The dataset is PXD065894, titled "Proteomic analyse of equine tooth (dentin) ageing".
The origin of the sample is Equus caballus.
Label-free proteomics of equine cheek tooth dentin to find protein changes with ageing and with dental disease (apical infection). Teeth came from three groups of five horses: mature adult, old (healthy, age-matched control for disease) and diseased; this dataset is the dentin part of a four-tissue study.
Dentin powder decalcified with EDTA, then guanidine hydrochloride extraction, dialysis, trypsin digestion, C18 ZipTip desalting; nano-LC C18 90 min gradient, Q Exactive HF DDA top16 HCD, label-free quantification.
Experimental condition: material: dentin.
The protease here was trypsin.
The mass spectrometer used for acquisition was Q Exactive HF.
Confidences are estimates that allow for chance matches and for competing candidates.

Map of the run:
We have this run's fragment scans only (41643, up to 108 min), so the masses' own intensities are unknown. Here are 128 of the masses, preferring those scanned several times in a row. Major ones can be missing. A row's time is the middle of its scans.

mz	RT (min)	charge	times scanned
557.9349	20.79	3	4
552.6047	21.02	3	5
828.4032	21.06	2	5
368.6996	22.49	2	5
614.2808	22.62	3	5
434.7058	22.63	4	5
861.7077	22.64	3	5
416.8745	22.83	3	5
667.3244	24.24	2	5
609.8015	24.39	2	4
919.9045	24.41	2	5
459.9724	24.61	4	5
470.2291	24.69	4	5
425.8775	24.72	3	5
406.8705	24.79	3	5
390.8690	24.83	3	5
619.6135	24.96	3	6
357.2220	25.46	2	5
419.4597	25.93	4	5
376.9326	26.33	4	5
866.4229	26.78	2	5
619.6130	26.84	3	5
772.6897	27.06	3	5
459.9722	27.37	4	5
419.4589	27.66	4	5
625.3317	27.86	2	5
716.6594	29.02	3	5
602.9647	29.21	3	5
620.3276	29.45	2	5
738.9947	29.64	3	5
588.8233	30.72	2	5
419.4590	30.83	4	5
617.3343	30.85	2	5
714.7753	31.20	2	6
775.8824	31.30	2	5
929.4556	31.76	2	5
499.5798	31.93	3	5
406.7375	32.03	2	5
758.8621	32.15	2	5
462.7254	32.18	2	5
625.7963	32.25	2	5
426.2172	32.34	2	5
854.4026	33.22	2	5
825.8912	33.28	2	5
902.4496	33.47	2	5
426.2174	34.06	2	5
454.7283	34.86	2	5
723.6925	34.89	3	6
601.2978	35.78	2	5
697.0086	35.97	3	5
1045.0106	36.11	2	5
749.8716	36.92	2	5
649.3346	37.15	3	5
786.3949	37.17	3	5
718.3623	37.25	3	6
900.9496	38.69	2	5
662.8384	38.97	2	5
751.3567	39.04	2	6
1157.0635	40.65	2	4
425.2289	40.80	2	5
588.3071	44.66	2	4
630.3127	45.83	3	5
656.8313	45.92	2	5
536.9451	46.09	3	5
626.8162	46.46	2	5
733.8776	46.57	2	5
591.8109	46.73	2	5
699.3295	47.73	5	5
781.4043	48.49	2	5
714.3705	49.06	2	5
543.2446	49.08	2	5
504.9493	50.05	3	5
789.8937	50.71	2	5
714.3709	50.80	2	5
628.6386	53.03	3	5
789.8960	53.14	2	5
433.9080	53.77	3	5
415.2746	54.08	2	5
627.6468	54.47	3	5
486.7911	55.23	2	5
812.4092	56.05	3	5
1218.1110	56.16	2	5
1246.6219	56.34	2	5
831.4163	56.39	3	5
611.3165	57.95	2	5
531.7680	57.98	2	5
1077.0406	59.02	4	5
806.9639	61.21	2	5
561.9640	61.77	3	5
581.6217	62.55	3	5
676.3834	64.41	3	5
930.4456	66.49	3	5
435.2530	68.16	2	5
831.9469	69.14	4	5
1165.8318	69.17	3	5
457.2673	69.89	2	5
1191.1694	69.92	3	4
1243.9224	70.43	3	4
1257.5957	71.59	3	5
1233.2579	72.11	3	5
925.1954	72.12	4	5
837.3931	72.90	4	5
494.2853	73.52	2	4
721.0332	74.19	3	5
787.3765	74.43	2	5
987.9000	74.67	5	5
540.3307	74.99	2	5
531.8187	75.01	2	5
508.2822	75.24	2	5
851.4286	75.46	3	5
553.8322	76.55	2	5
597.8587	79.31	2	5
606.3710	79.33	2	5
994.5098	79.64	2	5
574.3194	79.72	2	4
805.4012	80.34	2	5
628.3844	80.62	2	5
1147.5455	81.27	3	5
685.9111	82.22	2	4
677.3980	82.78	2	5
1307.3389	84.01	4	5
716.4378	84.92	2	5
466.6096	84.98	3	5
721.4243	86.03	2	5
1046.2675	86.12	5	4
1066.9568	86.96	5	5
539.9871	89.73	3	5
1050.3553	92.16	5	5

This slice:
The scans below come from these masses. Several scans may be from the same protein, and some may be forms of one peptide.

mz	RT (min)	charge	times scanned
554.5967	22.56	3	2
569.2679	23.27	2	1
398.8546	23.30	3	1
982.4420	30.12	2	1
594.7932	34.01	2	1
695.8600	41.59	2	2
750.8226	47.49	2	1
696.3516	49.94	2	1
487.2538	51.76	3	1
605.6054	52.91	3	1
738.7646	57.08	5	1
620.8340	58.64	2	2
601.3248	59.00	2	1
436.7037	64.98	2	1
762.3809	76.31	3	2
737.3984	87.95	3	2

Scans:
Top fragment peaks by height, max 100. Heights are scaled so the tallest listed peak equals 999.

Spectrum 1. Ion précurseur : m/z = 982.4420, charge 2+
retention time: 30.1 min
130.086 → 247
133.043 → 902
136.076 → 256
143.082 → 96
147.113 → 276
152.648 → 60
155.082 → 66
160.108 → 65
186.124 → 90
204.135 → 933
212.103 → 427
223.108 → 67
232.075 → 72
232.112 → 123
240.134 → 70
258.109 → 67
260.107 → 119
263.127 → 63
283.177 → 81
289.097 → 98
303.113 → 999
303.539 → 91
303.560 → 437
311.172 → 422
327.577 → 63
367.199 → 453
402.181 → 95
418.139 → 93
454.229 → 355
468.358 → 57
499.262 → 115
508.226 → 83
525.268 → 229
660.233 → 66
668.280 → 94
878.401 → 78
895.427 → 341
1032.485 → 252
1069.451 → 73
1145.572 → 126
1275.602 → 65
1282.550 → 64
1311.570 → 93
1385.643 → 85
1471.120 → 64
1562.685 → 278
Assignment: AAC(cam)VC(cam)QELHNQQASYGK - confident
Source protein: Serotransferrin (TF, P27425)
Marked peaks: {"y1": 147.113, "y2": 204.135, "y3": 367.199, "y4": 454.229, "y5": 525.268, "y8": 895.427, "y9": 1032.485, "y10": 1145.572, "b2": 143.082, "b3": 303.113, "b4": 402.181, "b9": 1069.451, "b11": 1311.570, "y1-NH3": 130.086, "y2-H2O": 186.124, "y8-NH3": 878.401, "y12-NH3": 1385.643, "int. AC(cam)": 232.075, "int. C(cam)V-CO": 232.112, "int. QE": 258.109, "int. C(cam)V": 260.107, "int. C(cam)Q": 289.097, "int. C(cam)QE": 418.139, "int. HNQQ": 508.226, "imm. C(cam)": 133.043, "imm. Y": 136.076}

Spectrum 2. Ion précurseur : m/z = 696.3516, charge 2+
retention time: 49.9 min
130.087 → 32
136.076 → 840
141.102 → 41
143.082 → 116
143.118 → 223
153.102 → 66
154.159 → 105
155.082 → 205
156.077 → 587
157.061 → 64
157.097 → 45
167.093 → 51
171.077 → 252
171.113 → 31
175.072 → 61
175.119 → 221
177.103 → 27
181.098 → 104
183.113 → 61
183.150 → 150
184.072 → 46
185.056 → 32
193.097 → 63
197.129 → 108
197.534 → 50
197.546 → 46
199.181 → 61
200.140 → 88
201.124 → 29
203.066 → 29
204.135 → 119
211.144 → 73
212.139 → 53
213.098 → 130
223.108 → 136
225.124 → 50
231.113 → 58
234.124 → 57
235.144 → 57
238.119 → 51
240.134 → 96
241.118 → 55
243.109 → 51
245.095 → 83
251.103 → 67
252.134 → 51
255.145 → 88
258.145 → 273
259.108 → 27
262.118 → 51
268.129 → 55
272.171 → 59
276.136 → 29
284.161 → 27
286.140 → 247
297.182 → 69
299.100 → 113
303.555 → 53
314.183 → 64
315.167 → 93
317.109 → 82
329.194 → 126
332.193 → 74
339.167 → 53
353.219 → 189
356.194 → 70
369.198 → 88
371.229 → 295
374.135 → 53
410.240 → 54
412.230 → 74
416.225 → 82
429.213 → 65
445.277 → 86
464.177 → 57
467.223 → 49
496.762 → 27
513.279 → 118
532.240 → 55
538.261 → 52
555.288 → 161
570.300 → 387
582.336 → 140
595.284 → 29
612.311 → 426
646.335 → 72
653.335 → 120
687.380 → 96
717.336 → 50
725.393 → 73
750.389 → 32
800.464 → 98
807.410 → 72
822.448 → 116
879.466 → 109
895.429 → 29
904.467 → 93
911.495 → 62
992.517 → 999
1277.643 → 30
Assignment: NSN(deam)FQLNQLQGK - likely; or N(deam)SNFQLNQLQGK - unlikely
Source protein: Serotransferrin (TF, P27425)
Marked peaks for the leading candidate: {"y2": 204.135, "y3": 332.193, "y4": 445.277, "y6": 687.380, "y7": 800.464, "y11": 1277.643, "b3": 317.109, "b4": 464.177, "y1-NH3": 130.087, "y3-H2O": 314.183, "y3-NH3": 315.167, "y8-NH3": 911.495, "b2-H2O": 184.072, "b2-NH3": 185.056, "b3-H2O": 299.100}

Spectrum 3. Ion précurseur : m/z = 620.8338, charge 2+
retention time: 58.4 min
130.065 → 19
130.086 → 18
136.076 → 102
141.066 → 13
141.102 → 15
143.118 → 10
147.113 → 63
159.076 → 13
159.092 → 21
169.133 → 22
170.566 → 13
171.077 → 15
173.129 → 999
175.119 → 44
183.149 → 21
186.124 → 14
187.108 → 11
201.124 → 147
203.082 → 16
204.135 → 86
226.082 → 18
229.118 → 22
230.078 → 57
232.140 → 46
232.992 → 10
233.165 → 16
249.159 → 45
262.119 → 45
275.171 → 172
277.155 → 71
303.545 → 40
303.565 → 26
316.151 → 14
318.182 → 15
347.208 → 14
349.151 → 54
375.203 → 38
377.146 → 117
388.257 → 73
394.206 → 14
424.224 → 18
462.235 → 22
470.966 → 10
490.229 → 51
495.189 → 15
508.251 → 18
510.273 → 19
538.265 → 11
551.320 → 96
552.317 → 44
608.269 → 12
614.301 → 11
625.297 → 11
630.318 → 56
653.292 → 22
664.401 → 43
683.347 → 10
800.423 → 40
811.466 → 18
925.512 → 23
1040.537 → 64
Assignment: SLDGGFIYIAGK - confident
Source protein: Serotransferrin (TF, P27425)
Marked peaks: {"y1": 147.113, "y2": 204.135, "y3": 275.171, "y4": 388.257, "y5": 551.320, "y6": 664.401, "y7": 811.466, "y9": 925.512, "y10": 1040.537, "b2": 201.124, "b3": 316.151, "y1-NH3": 130.086, "y2-H2O": 186.124, "y2-NH3": 187.108, "a2": 173.129, "int. LD": 229.118, "int. DGG": 230.078, "int. IY-CO": 249.159, "int. GGF": 262.119, "int. IY": 277.155, "int. GFI": 318.182, "int. GGFI": 375.203, "int. DGGF": 377.146, "int. FIY": 424.224, "imm. Y": 136.076}

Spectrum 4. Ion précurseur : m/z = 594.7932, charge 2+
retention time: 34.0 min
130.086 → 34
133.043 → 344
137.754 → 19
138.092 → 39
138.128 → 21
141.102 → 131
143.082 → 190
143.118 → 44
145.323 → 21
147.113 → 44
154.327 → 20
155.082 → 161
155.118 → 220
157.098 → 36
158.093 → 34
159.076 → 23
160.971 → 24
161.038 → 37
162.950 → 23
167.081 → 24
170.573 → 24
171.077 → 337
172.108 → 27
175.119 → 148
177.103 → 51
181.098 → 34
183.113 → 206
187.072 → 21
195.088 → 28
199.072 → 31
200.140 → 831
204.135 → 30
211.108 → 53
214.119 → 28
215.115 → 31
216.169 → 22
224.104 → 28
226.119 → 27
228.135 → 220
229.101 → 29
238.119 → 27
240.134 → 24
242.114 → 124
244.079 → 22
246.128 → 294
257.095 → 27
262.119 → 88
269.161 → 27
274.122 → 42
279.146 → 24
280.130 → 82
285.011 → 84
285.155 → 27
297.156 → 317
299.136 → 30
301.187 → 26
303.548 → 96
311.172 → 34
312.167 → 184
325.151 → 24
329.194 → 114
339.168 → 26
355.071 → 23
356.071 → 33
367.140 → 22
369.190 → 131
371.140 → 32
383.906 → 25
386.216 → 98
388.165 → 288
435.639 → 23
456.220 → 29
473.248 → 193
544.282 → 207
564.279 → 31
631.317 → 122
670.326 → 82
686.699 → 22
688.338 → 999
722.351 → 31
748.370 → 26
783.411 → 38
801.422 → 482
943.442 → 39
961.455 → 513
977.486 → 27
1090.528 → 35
Assignment: NLC(cam)IGSASGPGR - confident
Source protein: Serotransferrin (TF, P27425)
Marked peaks: {"y1": 175.119, "y3": 329.194, "y4": 386.216, "y5": 473.248, "y6": 544.282, "y7": 631.317, "y8": 688.338, "y9": 801.422, "y10": 961.455, "b2": 228.135, "b3": 388.165, "y1-NH3": 158.093, "y2-NH3": 215.115, "y3-NH3": 312.167, "y4-NH3": 369.190, "y5-NH3": 456.220, "y8-H2O": 670.326, "y9-H2O": 783.411, "y10-H2O": 943.442, "b2-NH3": 211.108, "b3-NH3": 371.140, "a2": 200.140, "int. GP": 155.082, "int. SA": 159.076, "int. SGP-H2O": 224.104, "int. SGP": 242.114, "int. LC(cam)-CO": 246.128, "int. LC(cam)": 274.122, "int. SGPG": 299.136, "imm. C(cam)": 133.043}

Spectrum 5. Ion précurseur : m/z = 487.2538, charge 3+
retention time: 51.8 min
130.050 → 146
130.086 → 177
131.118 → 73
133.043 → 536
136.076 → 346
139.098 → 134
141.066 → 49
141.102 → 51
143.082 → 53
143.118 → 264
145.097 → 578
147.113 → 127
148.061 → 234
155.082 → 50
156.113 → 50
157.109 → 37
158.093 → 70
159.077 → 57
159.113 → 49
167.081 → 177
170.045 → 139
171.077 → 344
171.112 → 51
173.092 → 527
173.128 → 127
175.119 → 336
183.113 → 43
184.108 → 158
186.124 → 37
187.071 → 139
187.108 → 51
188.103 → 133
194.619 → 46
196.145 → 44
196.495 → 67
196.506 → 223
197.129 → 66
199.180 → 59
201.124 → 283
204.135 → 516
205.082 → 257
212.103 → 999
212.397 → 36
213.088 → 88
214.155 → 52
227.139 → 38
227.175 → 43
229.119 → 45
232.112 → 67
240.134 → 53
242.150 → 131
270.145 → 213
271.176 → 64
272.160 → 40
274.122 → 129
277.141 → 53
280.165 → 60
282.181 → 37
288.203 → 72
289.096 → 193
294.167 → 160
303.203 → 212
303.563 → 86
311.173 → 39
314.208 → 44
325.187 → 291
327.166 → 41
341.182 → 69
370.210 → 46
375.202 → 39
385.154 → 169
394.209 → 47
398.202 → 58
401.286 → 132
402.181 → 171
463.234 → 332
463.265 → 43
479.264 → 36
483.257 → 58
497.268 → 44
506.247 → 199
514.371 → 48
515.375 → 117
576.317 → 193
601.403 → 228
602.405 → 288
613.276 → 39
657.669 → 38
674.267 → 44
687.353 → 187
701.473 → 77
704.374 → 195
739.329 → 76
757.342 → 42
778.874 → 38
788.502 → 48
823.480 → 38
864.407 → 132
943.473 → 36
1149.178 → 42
Assignment: TAVPNLC(cam)QLC(cam)VGK - confident
Source protein: Serotransferrin (TF, P27425)
Marked peaks: {"y1": 147.113, "y2": 204.135, "y3": 303.203, "y4": 463.234, "y5": 576.317, "y6": 704.374, "y7": 864.407, "b2": 173.092, "b3": 272.160, "b5": 483.257, "y1-NH3": 130.086, "y2-H2O": 186.124, "y2-NH3": 187.108, "y6-NH3": 687.353, "b2-H2O": 155.082, "a2": 145.097, "int. VPN": 311.173, "int. PNL": 325.187, "int. LC(cam)Q": 402.181, "int. PNLC(cam)Q": 613.276, "imm. C(cam)": 133.043}

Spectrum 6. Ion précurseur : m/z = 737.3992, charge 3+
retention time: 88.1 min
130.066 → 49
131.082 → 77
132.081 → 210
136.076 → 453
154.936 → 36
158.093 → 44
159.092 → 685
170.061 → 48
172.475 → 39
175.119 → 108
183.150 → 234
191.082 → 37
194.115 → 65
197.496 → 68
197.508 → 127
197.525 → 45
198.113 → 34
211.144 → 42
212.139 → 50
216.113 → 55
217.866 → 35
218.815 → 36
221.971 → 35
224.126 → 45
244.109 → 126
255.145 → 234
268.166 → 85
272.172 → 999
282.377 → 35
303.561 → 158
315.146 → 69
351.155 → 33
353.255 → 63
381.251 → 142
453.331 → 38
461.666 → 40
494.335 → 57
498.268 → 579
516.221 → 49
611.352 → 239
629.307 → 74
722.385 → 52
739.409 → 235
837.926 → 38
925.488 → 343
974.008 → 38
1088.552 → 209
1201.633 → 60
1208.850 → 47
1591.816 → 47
Assignment: SAGWNIPIGLLYWQLPEPR - confident
Source protein: Serotransferrin (TF, P27425)
Marked peaks: {"y1": 175.119, "y2": 272.172, "y4": 498.268, "y5": 611.352, "y6": 739.409, "y7": 925.488, "y8": 1088.552, "y9": 1201.633, "b5": 516.221, "b6": 629.307, "y1-NH3": 158.093, "y2-NH3": 255.145, "y6-NH3": 722.385, "a2": 131.082, "int. IP-CO": 183.150, "int. IP": 211.144, "int. GW-CO": 216.113, "int. GW": 244.109, "int. PIG": 268.166, "int. WQ": 315.146, "int. IPIG": 381.251, "int. PIGLL": 494.335, "imm. Y": 136.076, "imm. W": 159.092}

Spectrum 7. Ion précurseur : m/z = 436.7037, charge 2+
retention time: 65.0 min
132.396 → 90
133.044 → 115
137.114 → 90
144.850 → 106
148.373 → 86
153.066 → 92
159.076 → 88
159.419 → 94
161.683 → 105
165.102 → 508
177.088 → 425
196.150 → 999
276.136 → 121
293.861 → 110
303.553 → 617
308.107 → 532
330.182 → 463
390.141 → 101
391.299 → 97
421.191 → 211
Assignment: FC(cam)LFQSA - probable
Source protein: Serotransferrin (TF, P27425)
Marked peaks: {"y2": 177.088, "b2": 308.107, "b3": 421.191, "y2-H2O": 159.076, "imm. C(cam)": 133.044}

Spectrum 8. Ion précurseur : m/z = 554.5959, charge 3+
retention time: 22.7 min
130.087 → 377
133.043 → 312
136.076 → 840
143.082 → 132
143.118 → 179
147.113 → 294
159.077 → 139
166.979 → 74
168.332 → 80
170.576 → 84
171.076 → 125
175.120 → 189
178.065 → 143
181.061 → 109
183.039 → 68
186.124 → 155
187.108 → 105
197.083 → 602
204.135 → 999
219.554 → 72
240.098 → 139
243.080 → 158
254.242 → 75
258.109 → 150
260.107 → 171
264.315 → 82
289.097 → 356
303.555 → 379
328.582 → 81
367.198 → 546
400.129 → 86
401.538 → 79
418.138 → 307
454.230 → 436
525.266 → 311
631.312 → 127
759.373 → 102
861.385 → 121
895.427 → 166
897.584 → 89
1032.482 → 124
Relative to scan 1, this peptide measures about 302.10 Da lighter. The peaks in common include scan 1's y1, y2, y3, y4, y5, y8 and y9.
Assignment: VC(cam)QELHNQQASYGK - confident
Source protein: Serotransferrin (TF, P27425)
Marked peaks: {"y1": 147.113, "y2": 204.135, "y3": 367.198, "y4": 454.230, "y5": 525.266, "y8": 895.427, "y9": 1032.482, "b2": 260.107, "y1-NH3": 130.087, "y2-H2O": 186.124, "y2-NH3": 187.108, "int. AS": 159.077, "int. QE-H2O": 240.098, "int. QE": 258.109, "int. C(cam)Q": 289.097, "int. C(cam)QE-H2O": 400.129, "int. C(cam)QE": 418.138, "imm. C(cam)": 133.043, "imm. Y": 136.076}

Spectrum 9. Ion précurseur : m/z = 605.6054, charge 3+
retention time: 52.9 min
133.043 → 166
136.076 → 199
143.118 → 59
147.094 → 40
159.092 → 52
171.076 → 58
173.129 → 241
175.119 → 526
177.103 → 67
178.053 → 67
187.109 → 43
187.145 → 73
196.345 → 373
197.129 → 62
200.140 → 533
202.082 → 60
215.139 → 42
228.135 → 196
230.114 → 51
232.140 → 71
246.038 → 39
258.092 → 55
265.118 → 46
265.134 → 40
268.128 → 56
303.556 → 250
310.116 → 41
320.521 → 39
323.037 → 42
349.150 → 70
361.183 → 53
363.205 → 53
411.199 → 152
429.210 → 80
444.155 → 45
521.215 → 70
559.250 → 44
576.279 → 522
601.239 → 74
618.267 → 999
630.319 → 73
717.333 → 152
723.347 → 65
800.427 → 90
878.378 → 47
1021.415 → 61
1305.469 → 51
Assignment: (cam)-AVSNFFAGSC(cam)VPC(cam)ADR - likely
Source protein: Serotransferrin (TF, P27425), if the peptide is right
Marked peaks: {"y1": 175.119, "y3": 361.183, "y4": 521.215, "y5": 618.267, "y6": 717.333, "y9": 1021.415, "b2": 228.135, "b4": 429.210, "b5": 576.279, "b6": 723.347, "y5-NH3": 601.239, "b4-H2O": 411.199, "b5-NH3": 559.250, "a2": 200.140, "int. VS": 187.109, "int. VP": 197.129, "int. SN": 202.082, "int. PC(cam)": 258.092, "int. SNF": 349.150, "int. PC(cam)AD": 444.155, "imm. C(cam)": 133.043}

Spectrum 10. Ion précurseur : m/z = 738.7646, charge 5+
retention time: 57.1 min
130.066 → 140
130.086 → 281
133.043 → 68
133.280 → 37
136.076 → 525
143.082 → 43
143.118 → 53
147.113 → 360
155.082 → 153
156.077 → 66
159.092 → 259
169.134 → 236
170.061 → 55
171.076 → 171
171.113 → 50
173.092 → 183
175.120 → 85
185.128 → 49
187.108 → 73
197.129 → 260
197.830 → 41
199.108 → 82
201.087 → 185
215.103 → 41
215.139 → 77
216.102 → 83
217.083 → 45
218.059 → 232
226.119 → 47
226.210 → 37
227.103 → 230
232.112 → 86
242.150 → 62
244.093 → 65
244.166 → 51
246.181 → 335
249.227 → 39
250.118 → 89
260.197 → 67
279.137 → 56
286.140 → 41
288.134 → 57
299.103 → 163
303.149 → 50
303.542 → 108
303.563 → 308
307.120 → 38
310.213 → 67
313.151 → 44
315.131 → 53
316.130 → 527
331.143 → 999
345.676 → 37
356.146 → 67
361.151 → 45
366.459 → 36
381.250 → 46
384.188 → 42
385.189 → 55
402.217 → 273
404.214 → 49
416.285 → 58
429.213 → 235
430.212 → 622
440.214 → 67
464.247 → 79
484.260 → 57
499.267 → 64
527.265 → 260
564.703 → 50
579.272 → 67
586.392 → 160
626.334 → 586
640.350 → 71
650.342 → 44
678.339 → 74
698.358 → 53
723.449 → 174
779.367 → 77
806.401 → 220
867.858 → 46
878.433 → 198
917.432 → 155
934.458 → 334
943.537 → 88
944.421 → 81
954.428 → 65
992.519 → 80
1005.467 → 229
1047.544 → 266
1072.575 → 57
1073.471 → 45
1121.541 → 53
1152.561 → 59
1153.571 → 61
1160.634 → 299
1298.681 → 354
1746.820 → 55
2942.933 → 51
Assignment: C(cam)GLVPVLAENYETRPGSAC(cam)VDTPEEGYHAVAVVK as its M+2 isotope - probable
Source protein: a variant or close relative of Serotransferrin (TF, P27425)
Marked peaks: {"y1": 147.113, "y2": 246.181, "y4": 416.285, "y6": 586.392, "y7": 723.449, "y9": 943.537, "y10": 1072.575, "y12": 1298.681, "y21^2": 1121.541, "b2": 218.059, "b3": 331.143, "b4": 430.212, "b5": 527.265, "b6": 626.334, "y1-NH3": 130.086, "a1": 133.043, "a3": 303.149, "a4": 402.217, "a5": 499.267, "int. AVA": 242.150, "int. LVP": 310.213, "int. PGSA": 313.151, "int. AEN": 315.131, "int. PEE": 356.146, "int. PVLA": 381.250, "imm. Y": 136.076}

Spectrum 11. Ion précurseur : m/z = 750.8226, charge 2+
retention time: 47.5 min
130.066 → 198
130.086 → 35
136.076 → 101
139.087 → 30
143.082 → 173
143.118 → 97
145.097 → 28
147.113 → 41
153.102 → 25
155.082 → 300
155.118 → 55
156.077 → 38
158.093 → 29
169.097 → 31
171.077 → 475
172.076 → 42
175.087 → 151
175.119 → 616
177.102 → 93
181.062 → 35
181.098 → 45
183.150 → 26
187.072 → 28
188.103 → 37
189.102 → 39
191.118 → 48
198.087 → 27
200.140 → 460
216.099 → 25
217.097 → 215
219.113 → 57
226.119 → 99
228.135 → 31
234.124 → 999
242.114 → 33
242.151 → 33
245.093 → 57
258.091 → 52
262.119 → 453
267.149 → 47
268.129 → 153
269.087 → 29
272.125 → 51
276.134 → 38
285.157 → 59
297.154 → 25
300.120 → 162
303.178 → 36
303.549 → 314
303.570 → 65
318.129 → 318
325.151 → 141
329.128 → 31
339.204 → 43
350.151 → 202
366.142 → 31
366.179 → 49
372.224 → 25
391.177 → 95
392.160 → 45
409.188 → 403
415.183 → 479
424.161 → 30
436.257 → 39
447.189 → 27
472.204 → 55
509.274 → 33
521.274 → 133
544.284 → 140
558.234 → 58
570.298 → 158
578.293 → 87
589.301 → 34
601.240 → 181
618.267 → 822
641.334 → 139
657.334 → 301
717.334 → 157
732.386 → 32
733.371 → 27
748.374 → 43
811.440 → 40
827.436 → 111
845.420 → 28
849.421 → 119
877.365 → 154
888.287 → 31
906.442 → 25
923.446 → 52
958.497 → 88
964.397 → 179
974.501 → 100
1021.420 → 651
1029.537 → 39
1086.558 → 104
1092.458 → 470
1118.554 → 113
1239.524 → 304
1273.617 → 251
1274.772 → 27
Assignment: NFFAGSC(cam)VPC(cam)ADR - confident
Source protein: Serotransferrin (TF, P27425)
Marked peaks: {"y1": 175.119, "y5": 618.267, "y6": 717.334, "y7": 877.365, "y8": 964.397, "y9": 1021.420, "y10": 1092.458, "y11": 1239.524, "b2": 262.119, "b3": 409.188, "y1-NH3": 158.093, "y5-NH3": 601.240, "b2-NH3": 245.093, "b3-H2O": 391.177, "b3-NH3": 392.160, "a2": 234.124, "int. AD": 187.072, "int. FA-CO": 191.118, "int. AGS-H2O": 198.087, "int. AGS": 216.099, "int. FA": 219.113, "int. PC(cam)": 258.091, "int. FAG": 276.134, "int. PC(cam)A": 329.128, "int. FFA": 366.179}

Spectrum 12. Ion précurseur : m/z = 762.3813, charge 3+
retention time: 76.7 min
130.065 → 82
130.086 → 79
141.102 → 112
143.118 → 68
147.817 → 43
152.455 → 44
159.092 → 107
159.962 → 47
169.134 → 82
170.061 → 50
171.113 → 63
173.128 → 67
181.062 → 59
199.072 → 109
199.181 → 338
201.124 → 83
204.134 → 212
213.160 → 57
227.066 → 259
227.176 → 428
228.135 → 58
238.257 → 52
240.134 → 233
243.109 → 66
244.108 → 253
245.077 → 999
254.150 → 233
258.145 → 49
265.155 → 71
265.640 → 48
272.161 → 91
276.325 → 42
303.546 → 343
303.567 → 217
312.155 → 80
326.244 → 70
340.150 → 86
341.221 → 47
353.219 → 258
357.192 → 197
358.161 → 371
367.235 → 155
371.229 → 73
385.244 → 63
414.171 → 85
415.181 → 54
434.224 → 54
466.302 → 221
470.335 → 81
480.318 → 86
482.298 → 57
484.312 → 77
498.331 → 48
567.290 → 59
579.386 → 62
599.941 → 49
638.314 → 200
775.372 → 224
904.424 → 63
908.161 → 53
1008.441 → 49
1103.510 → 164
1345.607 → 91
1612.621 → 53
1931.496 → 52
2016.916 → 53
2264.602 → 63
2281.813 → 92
Assignment: EDLIWGLLNQAQEH(cam)FGTEK - unlikely; or EDLIWGLLNQAQEHFGTE(cam)K - unlikely; or EDLIWGLLNQAQEHFGTEK(cam) - unlikely
Source protein: Serotransferrin (TF, P27425), if the peptide is right
Marked peaks for the leading candidate: {"y4": 434.224, "y6": 775.372, "y7": 904.424, "y9": 1103.510, "y11": 1345.607, "b2": 245.077, "b3": 358.161, "y1-NH3": 130.086, "y2-H2O": 258.145, "b2-H2O": 227.066, "b3-H2O": 340.150, "int. LLN": 341.221, "int. IWG": 357.192, "imm. W": 159.092}

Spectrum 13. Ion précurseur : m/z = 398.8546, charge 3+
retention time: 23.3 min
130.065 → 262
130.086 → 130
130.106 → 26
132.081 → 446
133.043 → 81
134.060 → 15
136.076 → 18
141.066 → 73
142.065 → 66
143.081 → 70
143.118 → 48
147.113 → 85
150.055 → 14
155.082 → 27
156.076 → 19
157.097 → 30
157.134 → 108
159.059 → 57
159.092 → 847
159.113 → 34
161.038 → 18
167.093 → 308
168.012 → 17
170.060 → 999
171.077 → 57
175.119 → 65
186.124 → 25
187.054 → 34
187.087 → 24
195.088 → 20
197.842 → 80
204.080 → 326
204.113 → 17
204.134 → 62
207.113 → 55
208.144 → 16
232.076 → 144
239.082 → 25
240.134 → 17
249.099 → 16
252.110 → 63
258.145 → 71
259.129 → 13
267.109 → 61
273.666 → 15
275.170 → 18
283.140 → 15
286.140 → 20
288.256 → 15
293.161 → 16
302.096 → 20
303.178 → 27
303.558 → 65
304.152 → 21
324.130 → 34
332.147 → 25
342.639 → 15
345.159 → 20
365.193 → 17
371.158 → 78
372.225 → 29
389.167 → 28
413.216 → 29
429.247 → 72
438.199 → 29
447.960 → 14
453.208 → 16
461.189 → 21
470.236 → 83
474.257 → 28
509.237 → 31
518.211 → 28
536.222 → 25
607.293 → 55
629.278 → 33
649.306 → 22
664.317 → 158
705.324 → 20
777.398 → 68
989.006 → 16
Assignment: WC(cam)AIGHH(cam)EK - possible; or WC(cam)AIGH(cam)HEK - unlikely
Source protein: Serotransferrin (TF, P27425), if the peptide is right
Marked peaks for the leading candidate: {"y1": 147.113, "y3": 470.236, "y4": 607.293, "y4^2": 304.152, "y5": 664.317, "y6": 777.398, "y1-NH3": 130.086, "y2-H2O": 258.145, "y2-NH3": 259.129, "y3-NH3": 453.208, "int. C(cam)AI": 345.159, "int. GHH(cam)": 389.167, "int. HH(cam)E": 461.189, "int. GHH(cam)E": 518.211, "imm. C(cam)": 133.043, "imm. W": 159.092}

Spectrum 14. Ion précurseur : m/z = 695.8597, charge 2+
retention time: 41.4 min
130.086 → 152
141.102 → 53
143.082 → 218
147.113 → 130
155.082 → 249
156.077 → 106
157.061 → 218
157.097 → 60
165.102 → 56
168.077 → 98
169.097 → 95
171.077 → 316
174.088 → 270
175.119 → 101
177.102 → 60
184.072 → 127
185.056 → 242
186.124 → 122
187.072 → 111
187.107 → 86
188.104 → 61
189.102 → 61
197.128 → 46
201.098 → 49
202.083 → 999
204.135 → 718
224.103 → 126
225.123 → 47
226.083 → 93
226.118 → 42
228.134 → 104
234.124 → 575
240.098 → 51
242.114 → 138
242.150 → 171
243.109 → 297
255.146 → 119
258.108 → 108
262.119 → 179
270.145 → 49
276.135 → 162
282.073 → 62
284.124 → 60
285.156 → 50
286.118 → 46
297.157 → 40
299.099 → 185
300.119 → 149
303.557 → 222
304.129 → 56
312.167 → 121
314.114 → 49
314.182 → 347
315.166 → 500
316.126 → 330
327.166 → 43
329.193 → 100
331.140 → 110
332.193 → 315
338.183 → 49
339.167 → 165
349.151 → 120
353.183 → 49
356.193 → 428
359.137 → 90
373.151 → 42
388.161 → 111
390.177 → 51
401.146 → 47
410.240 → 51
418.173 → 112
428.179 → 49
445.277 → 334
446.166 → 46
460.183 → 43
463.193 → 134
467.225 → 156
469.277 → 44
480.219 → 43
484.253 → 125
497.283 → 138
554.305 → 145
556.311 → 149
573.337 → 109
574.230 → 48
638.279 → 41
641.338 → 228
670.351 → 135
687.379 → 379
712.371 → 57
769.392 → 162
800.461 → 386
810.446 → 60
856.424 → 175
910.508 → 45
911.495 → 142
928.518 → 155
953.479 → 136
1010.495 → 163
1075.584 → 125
Assignment: NSNFQLNQLQGK - confident
Source protein: Serotransferrin (TF, P27425)
Marked peaks: {"y1": 147.113, "y2": 204.135, "y3": 332.193, "y4": 445.277, "y5": 573.337, "y6": 687.379, "y7": 800.461, "y8": 928.518, "y9": 1075.584, "b2": 202.083, "b3": 316.126, "b4": 463.193, "y1-NH3": 130.086, "y2-H2O": 186.124, "y2-NH3": 187.107, "y3-H2O": 314.182, "y3-NH3": 315.166, "y5-NH3": 556.311, "y6-NH3": 670.351, "y8-NH3": 911.495, "b2-H2O": 184.072, "b2-NH3": 185.056, "b3-NH3": 299.099, "b4-NH3": 446.166, "b5-NH3": 574.230, "a2": 174.088, "int. LN": 228.134, "int. NF-CO": 234.124, "int. QL": 242.150, "int. NQ": 243.109, "int. NF": 262.119, "int. FQ": 276.135, "int. SNF-H2O": 331.140, "int. SNF": 349.151, "int. QLN": 356.193, "int. NFQ": 390.177, "int. LNQL": 469.277, "int. QLNQ": 484.253}

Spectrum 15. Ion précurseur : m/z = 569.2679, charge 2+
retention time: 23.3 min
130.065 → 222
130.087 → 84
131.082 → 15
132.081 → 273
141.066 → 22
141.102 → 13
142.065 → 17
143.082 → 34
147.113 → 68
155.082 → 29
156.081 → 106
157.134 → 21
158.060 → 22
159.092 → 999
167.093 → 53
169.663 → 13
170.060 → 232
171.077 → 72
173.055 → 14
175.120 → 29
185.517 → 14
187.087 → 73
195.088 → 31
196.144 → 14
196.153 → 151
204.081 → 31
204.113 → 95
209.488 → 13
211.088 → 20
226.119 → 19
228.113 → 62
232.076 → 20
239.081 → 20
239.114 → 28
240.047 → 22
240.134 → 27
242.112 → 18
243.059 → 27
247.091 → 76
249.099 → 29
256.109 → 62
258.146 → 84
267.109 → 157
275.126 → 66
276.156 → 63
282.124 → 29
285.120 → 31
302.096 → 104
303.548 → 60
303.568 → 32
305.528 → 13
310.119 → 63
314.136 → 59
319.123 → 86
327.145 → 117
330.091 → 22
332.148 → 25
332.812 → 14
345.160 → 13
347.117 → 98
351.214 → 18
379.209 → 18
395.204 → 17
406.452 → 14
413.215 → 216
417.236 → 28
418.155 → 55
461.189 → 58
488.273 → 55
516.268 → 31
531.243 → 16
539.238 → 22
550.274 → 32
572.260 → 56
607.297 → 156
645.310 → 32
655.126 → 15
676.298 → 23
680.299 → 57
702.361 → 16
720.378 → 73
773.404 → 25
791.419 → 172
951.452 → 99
Assignment: WC(cam)AIGHHEK - confident
Source protein: Serotransferrin (TF, P27425)
Marked peaks: {"y1": 147.113, "y2": 276.156, "y3": 413.215, "y4": 550.274, "y5": 607.297, "y6": 720.378, "y7": 791.419, "y8": 951.452, "b2": 347.117, "b3": 418.155, "b4": 531.243, "y1-NH3": 130.087, "y2-H2O": 258.146, "y3-H2O": 395.204, "y6-H2O": 702.361, "y7-H2O": 773.404, "a2": 319.123, "int. GH-CO": 167.093, "int. GH": 195.088, "int. C(cam)A-CO": 204.081, "int. C(cam)A": 232.076, "int. HE-CO": 239.114, "int. HE-H2O": 249.099, "int. HE": 267.109, "int. HH": 275.126, "int. GHH": 332.148, "int. C(cam)AI": 345.160, "int. AIGH": 379.209, "int. GHHE": 461.189, "imm. W": 159.092}

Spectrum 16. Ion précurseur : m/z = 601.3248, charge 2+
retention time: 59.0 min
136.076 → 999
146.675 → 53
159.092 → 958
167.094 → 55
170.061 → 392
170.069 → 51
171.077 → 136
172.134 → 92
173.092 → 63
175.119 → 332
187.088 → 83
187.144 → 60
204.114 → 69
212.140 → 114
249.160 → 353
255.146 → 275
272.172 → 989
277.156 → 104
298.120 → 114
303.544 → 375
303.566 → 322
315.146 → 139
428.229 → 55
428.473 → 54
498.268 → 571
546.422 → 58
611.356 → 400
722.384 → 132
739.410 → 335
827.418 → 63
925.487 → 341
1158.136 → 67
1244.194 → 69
Against scan 6, this peptide measures about 1008.54 Da lighter. Shared peaks include that scan's y1, y2, y4, y5, y6 and y7.
Assignment: LYWQLPEPR - confident
Source protein: Serotransferrin (TF, P27425)
Marked peaks: {"y1": 175.119, "y2": 272.172, "y4": 498.268, "y5": 611.356, "y6": 739.410, "y7": 925.487, "b2": 277.156, "y2-NH3": 255.146, "y6-NH3": 722.384, "a2": 249.160, "int. WQ": 315.146, "int. WQL": 428.229, "imm. Y": 136.076, "imm. W": 159.092}

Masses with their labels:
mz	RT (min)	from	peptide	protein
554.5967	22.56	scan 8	VC(cam)QELHNQQASYGK	TF
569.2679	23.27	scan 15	WC(cam)AIGHHEK	TF
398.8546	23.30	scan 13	WC(cam)AIGHH(cam)EK (uncertain)	TF, if the peptide is right
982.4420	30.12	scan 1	AAC(cam)VC(cam)QELHNQQASYGK	TF
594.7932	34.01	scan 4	NLC(cam)IGSASGPGR	TF
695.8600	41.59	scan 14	NSNFQLNQLQGK	TF
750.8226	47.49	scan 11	NFFAGSC(cam)VPC(cam)ADR	TF
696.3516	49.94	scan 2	NSN(deam)FQLNQLQGK (site uncertain)	TF
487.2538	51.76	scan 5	TAVPNLC(cam)QLC(cam)VGK	TF
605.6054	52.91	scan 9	(cam)-AVSNFFAGSC(cam)VPC(cam)ADR (uncertain)	TF, if the peptide is right
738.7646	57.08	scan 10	C(cam)GLVPVLAENYETRPGSAC(cam)VDTPEEGYHAVAVVK as its M+2 isotope	a variant or close relative of TF
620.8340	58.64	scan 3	SLDGGFIYIAGK	TF
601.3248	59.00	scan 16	LYWQLPEPR	TF
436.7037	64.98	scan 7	FC(cam)LFQSA	TF
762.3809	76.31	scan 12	EDLIWGLLNQAQEH(cam)FGTEK (only a guess)	TF, if the peptide is right
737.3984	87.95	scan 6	SAGWNIPIGLLYWQLPEPR	TF

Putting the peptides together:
- Scans 1, 2, 3, 4, 5, 6, 7, 8, 10, 11, 14, 15 and 16: 12 peptides of Serotransferrin (TF, P27425) or of its close relatives. Scans 9, 12 and 13 may belong here too.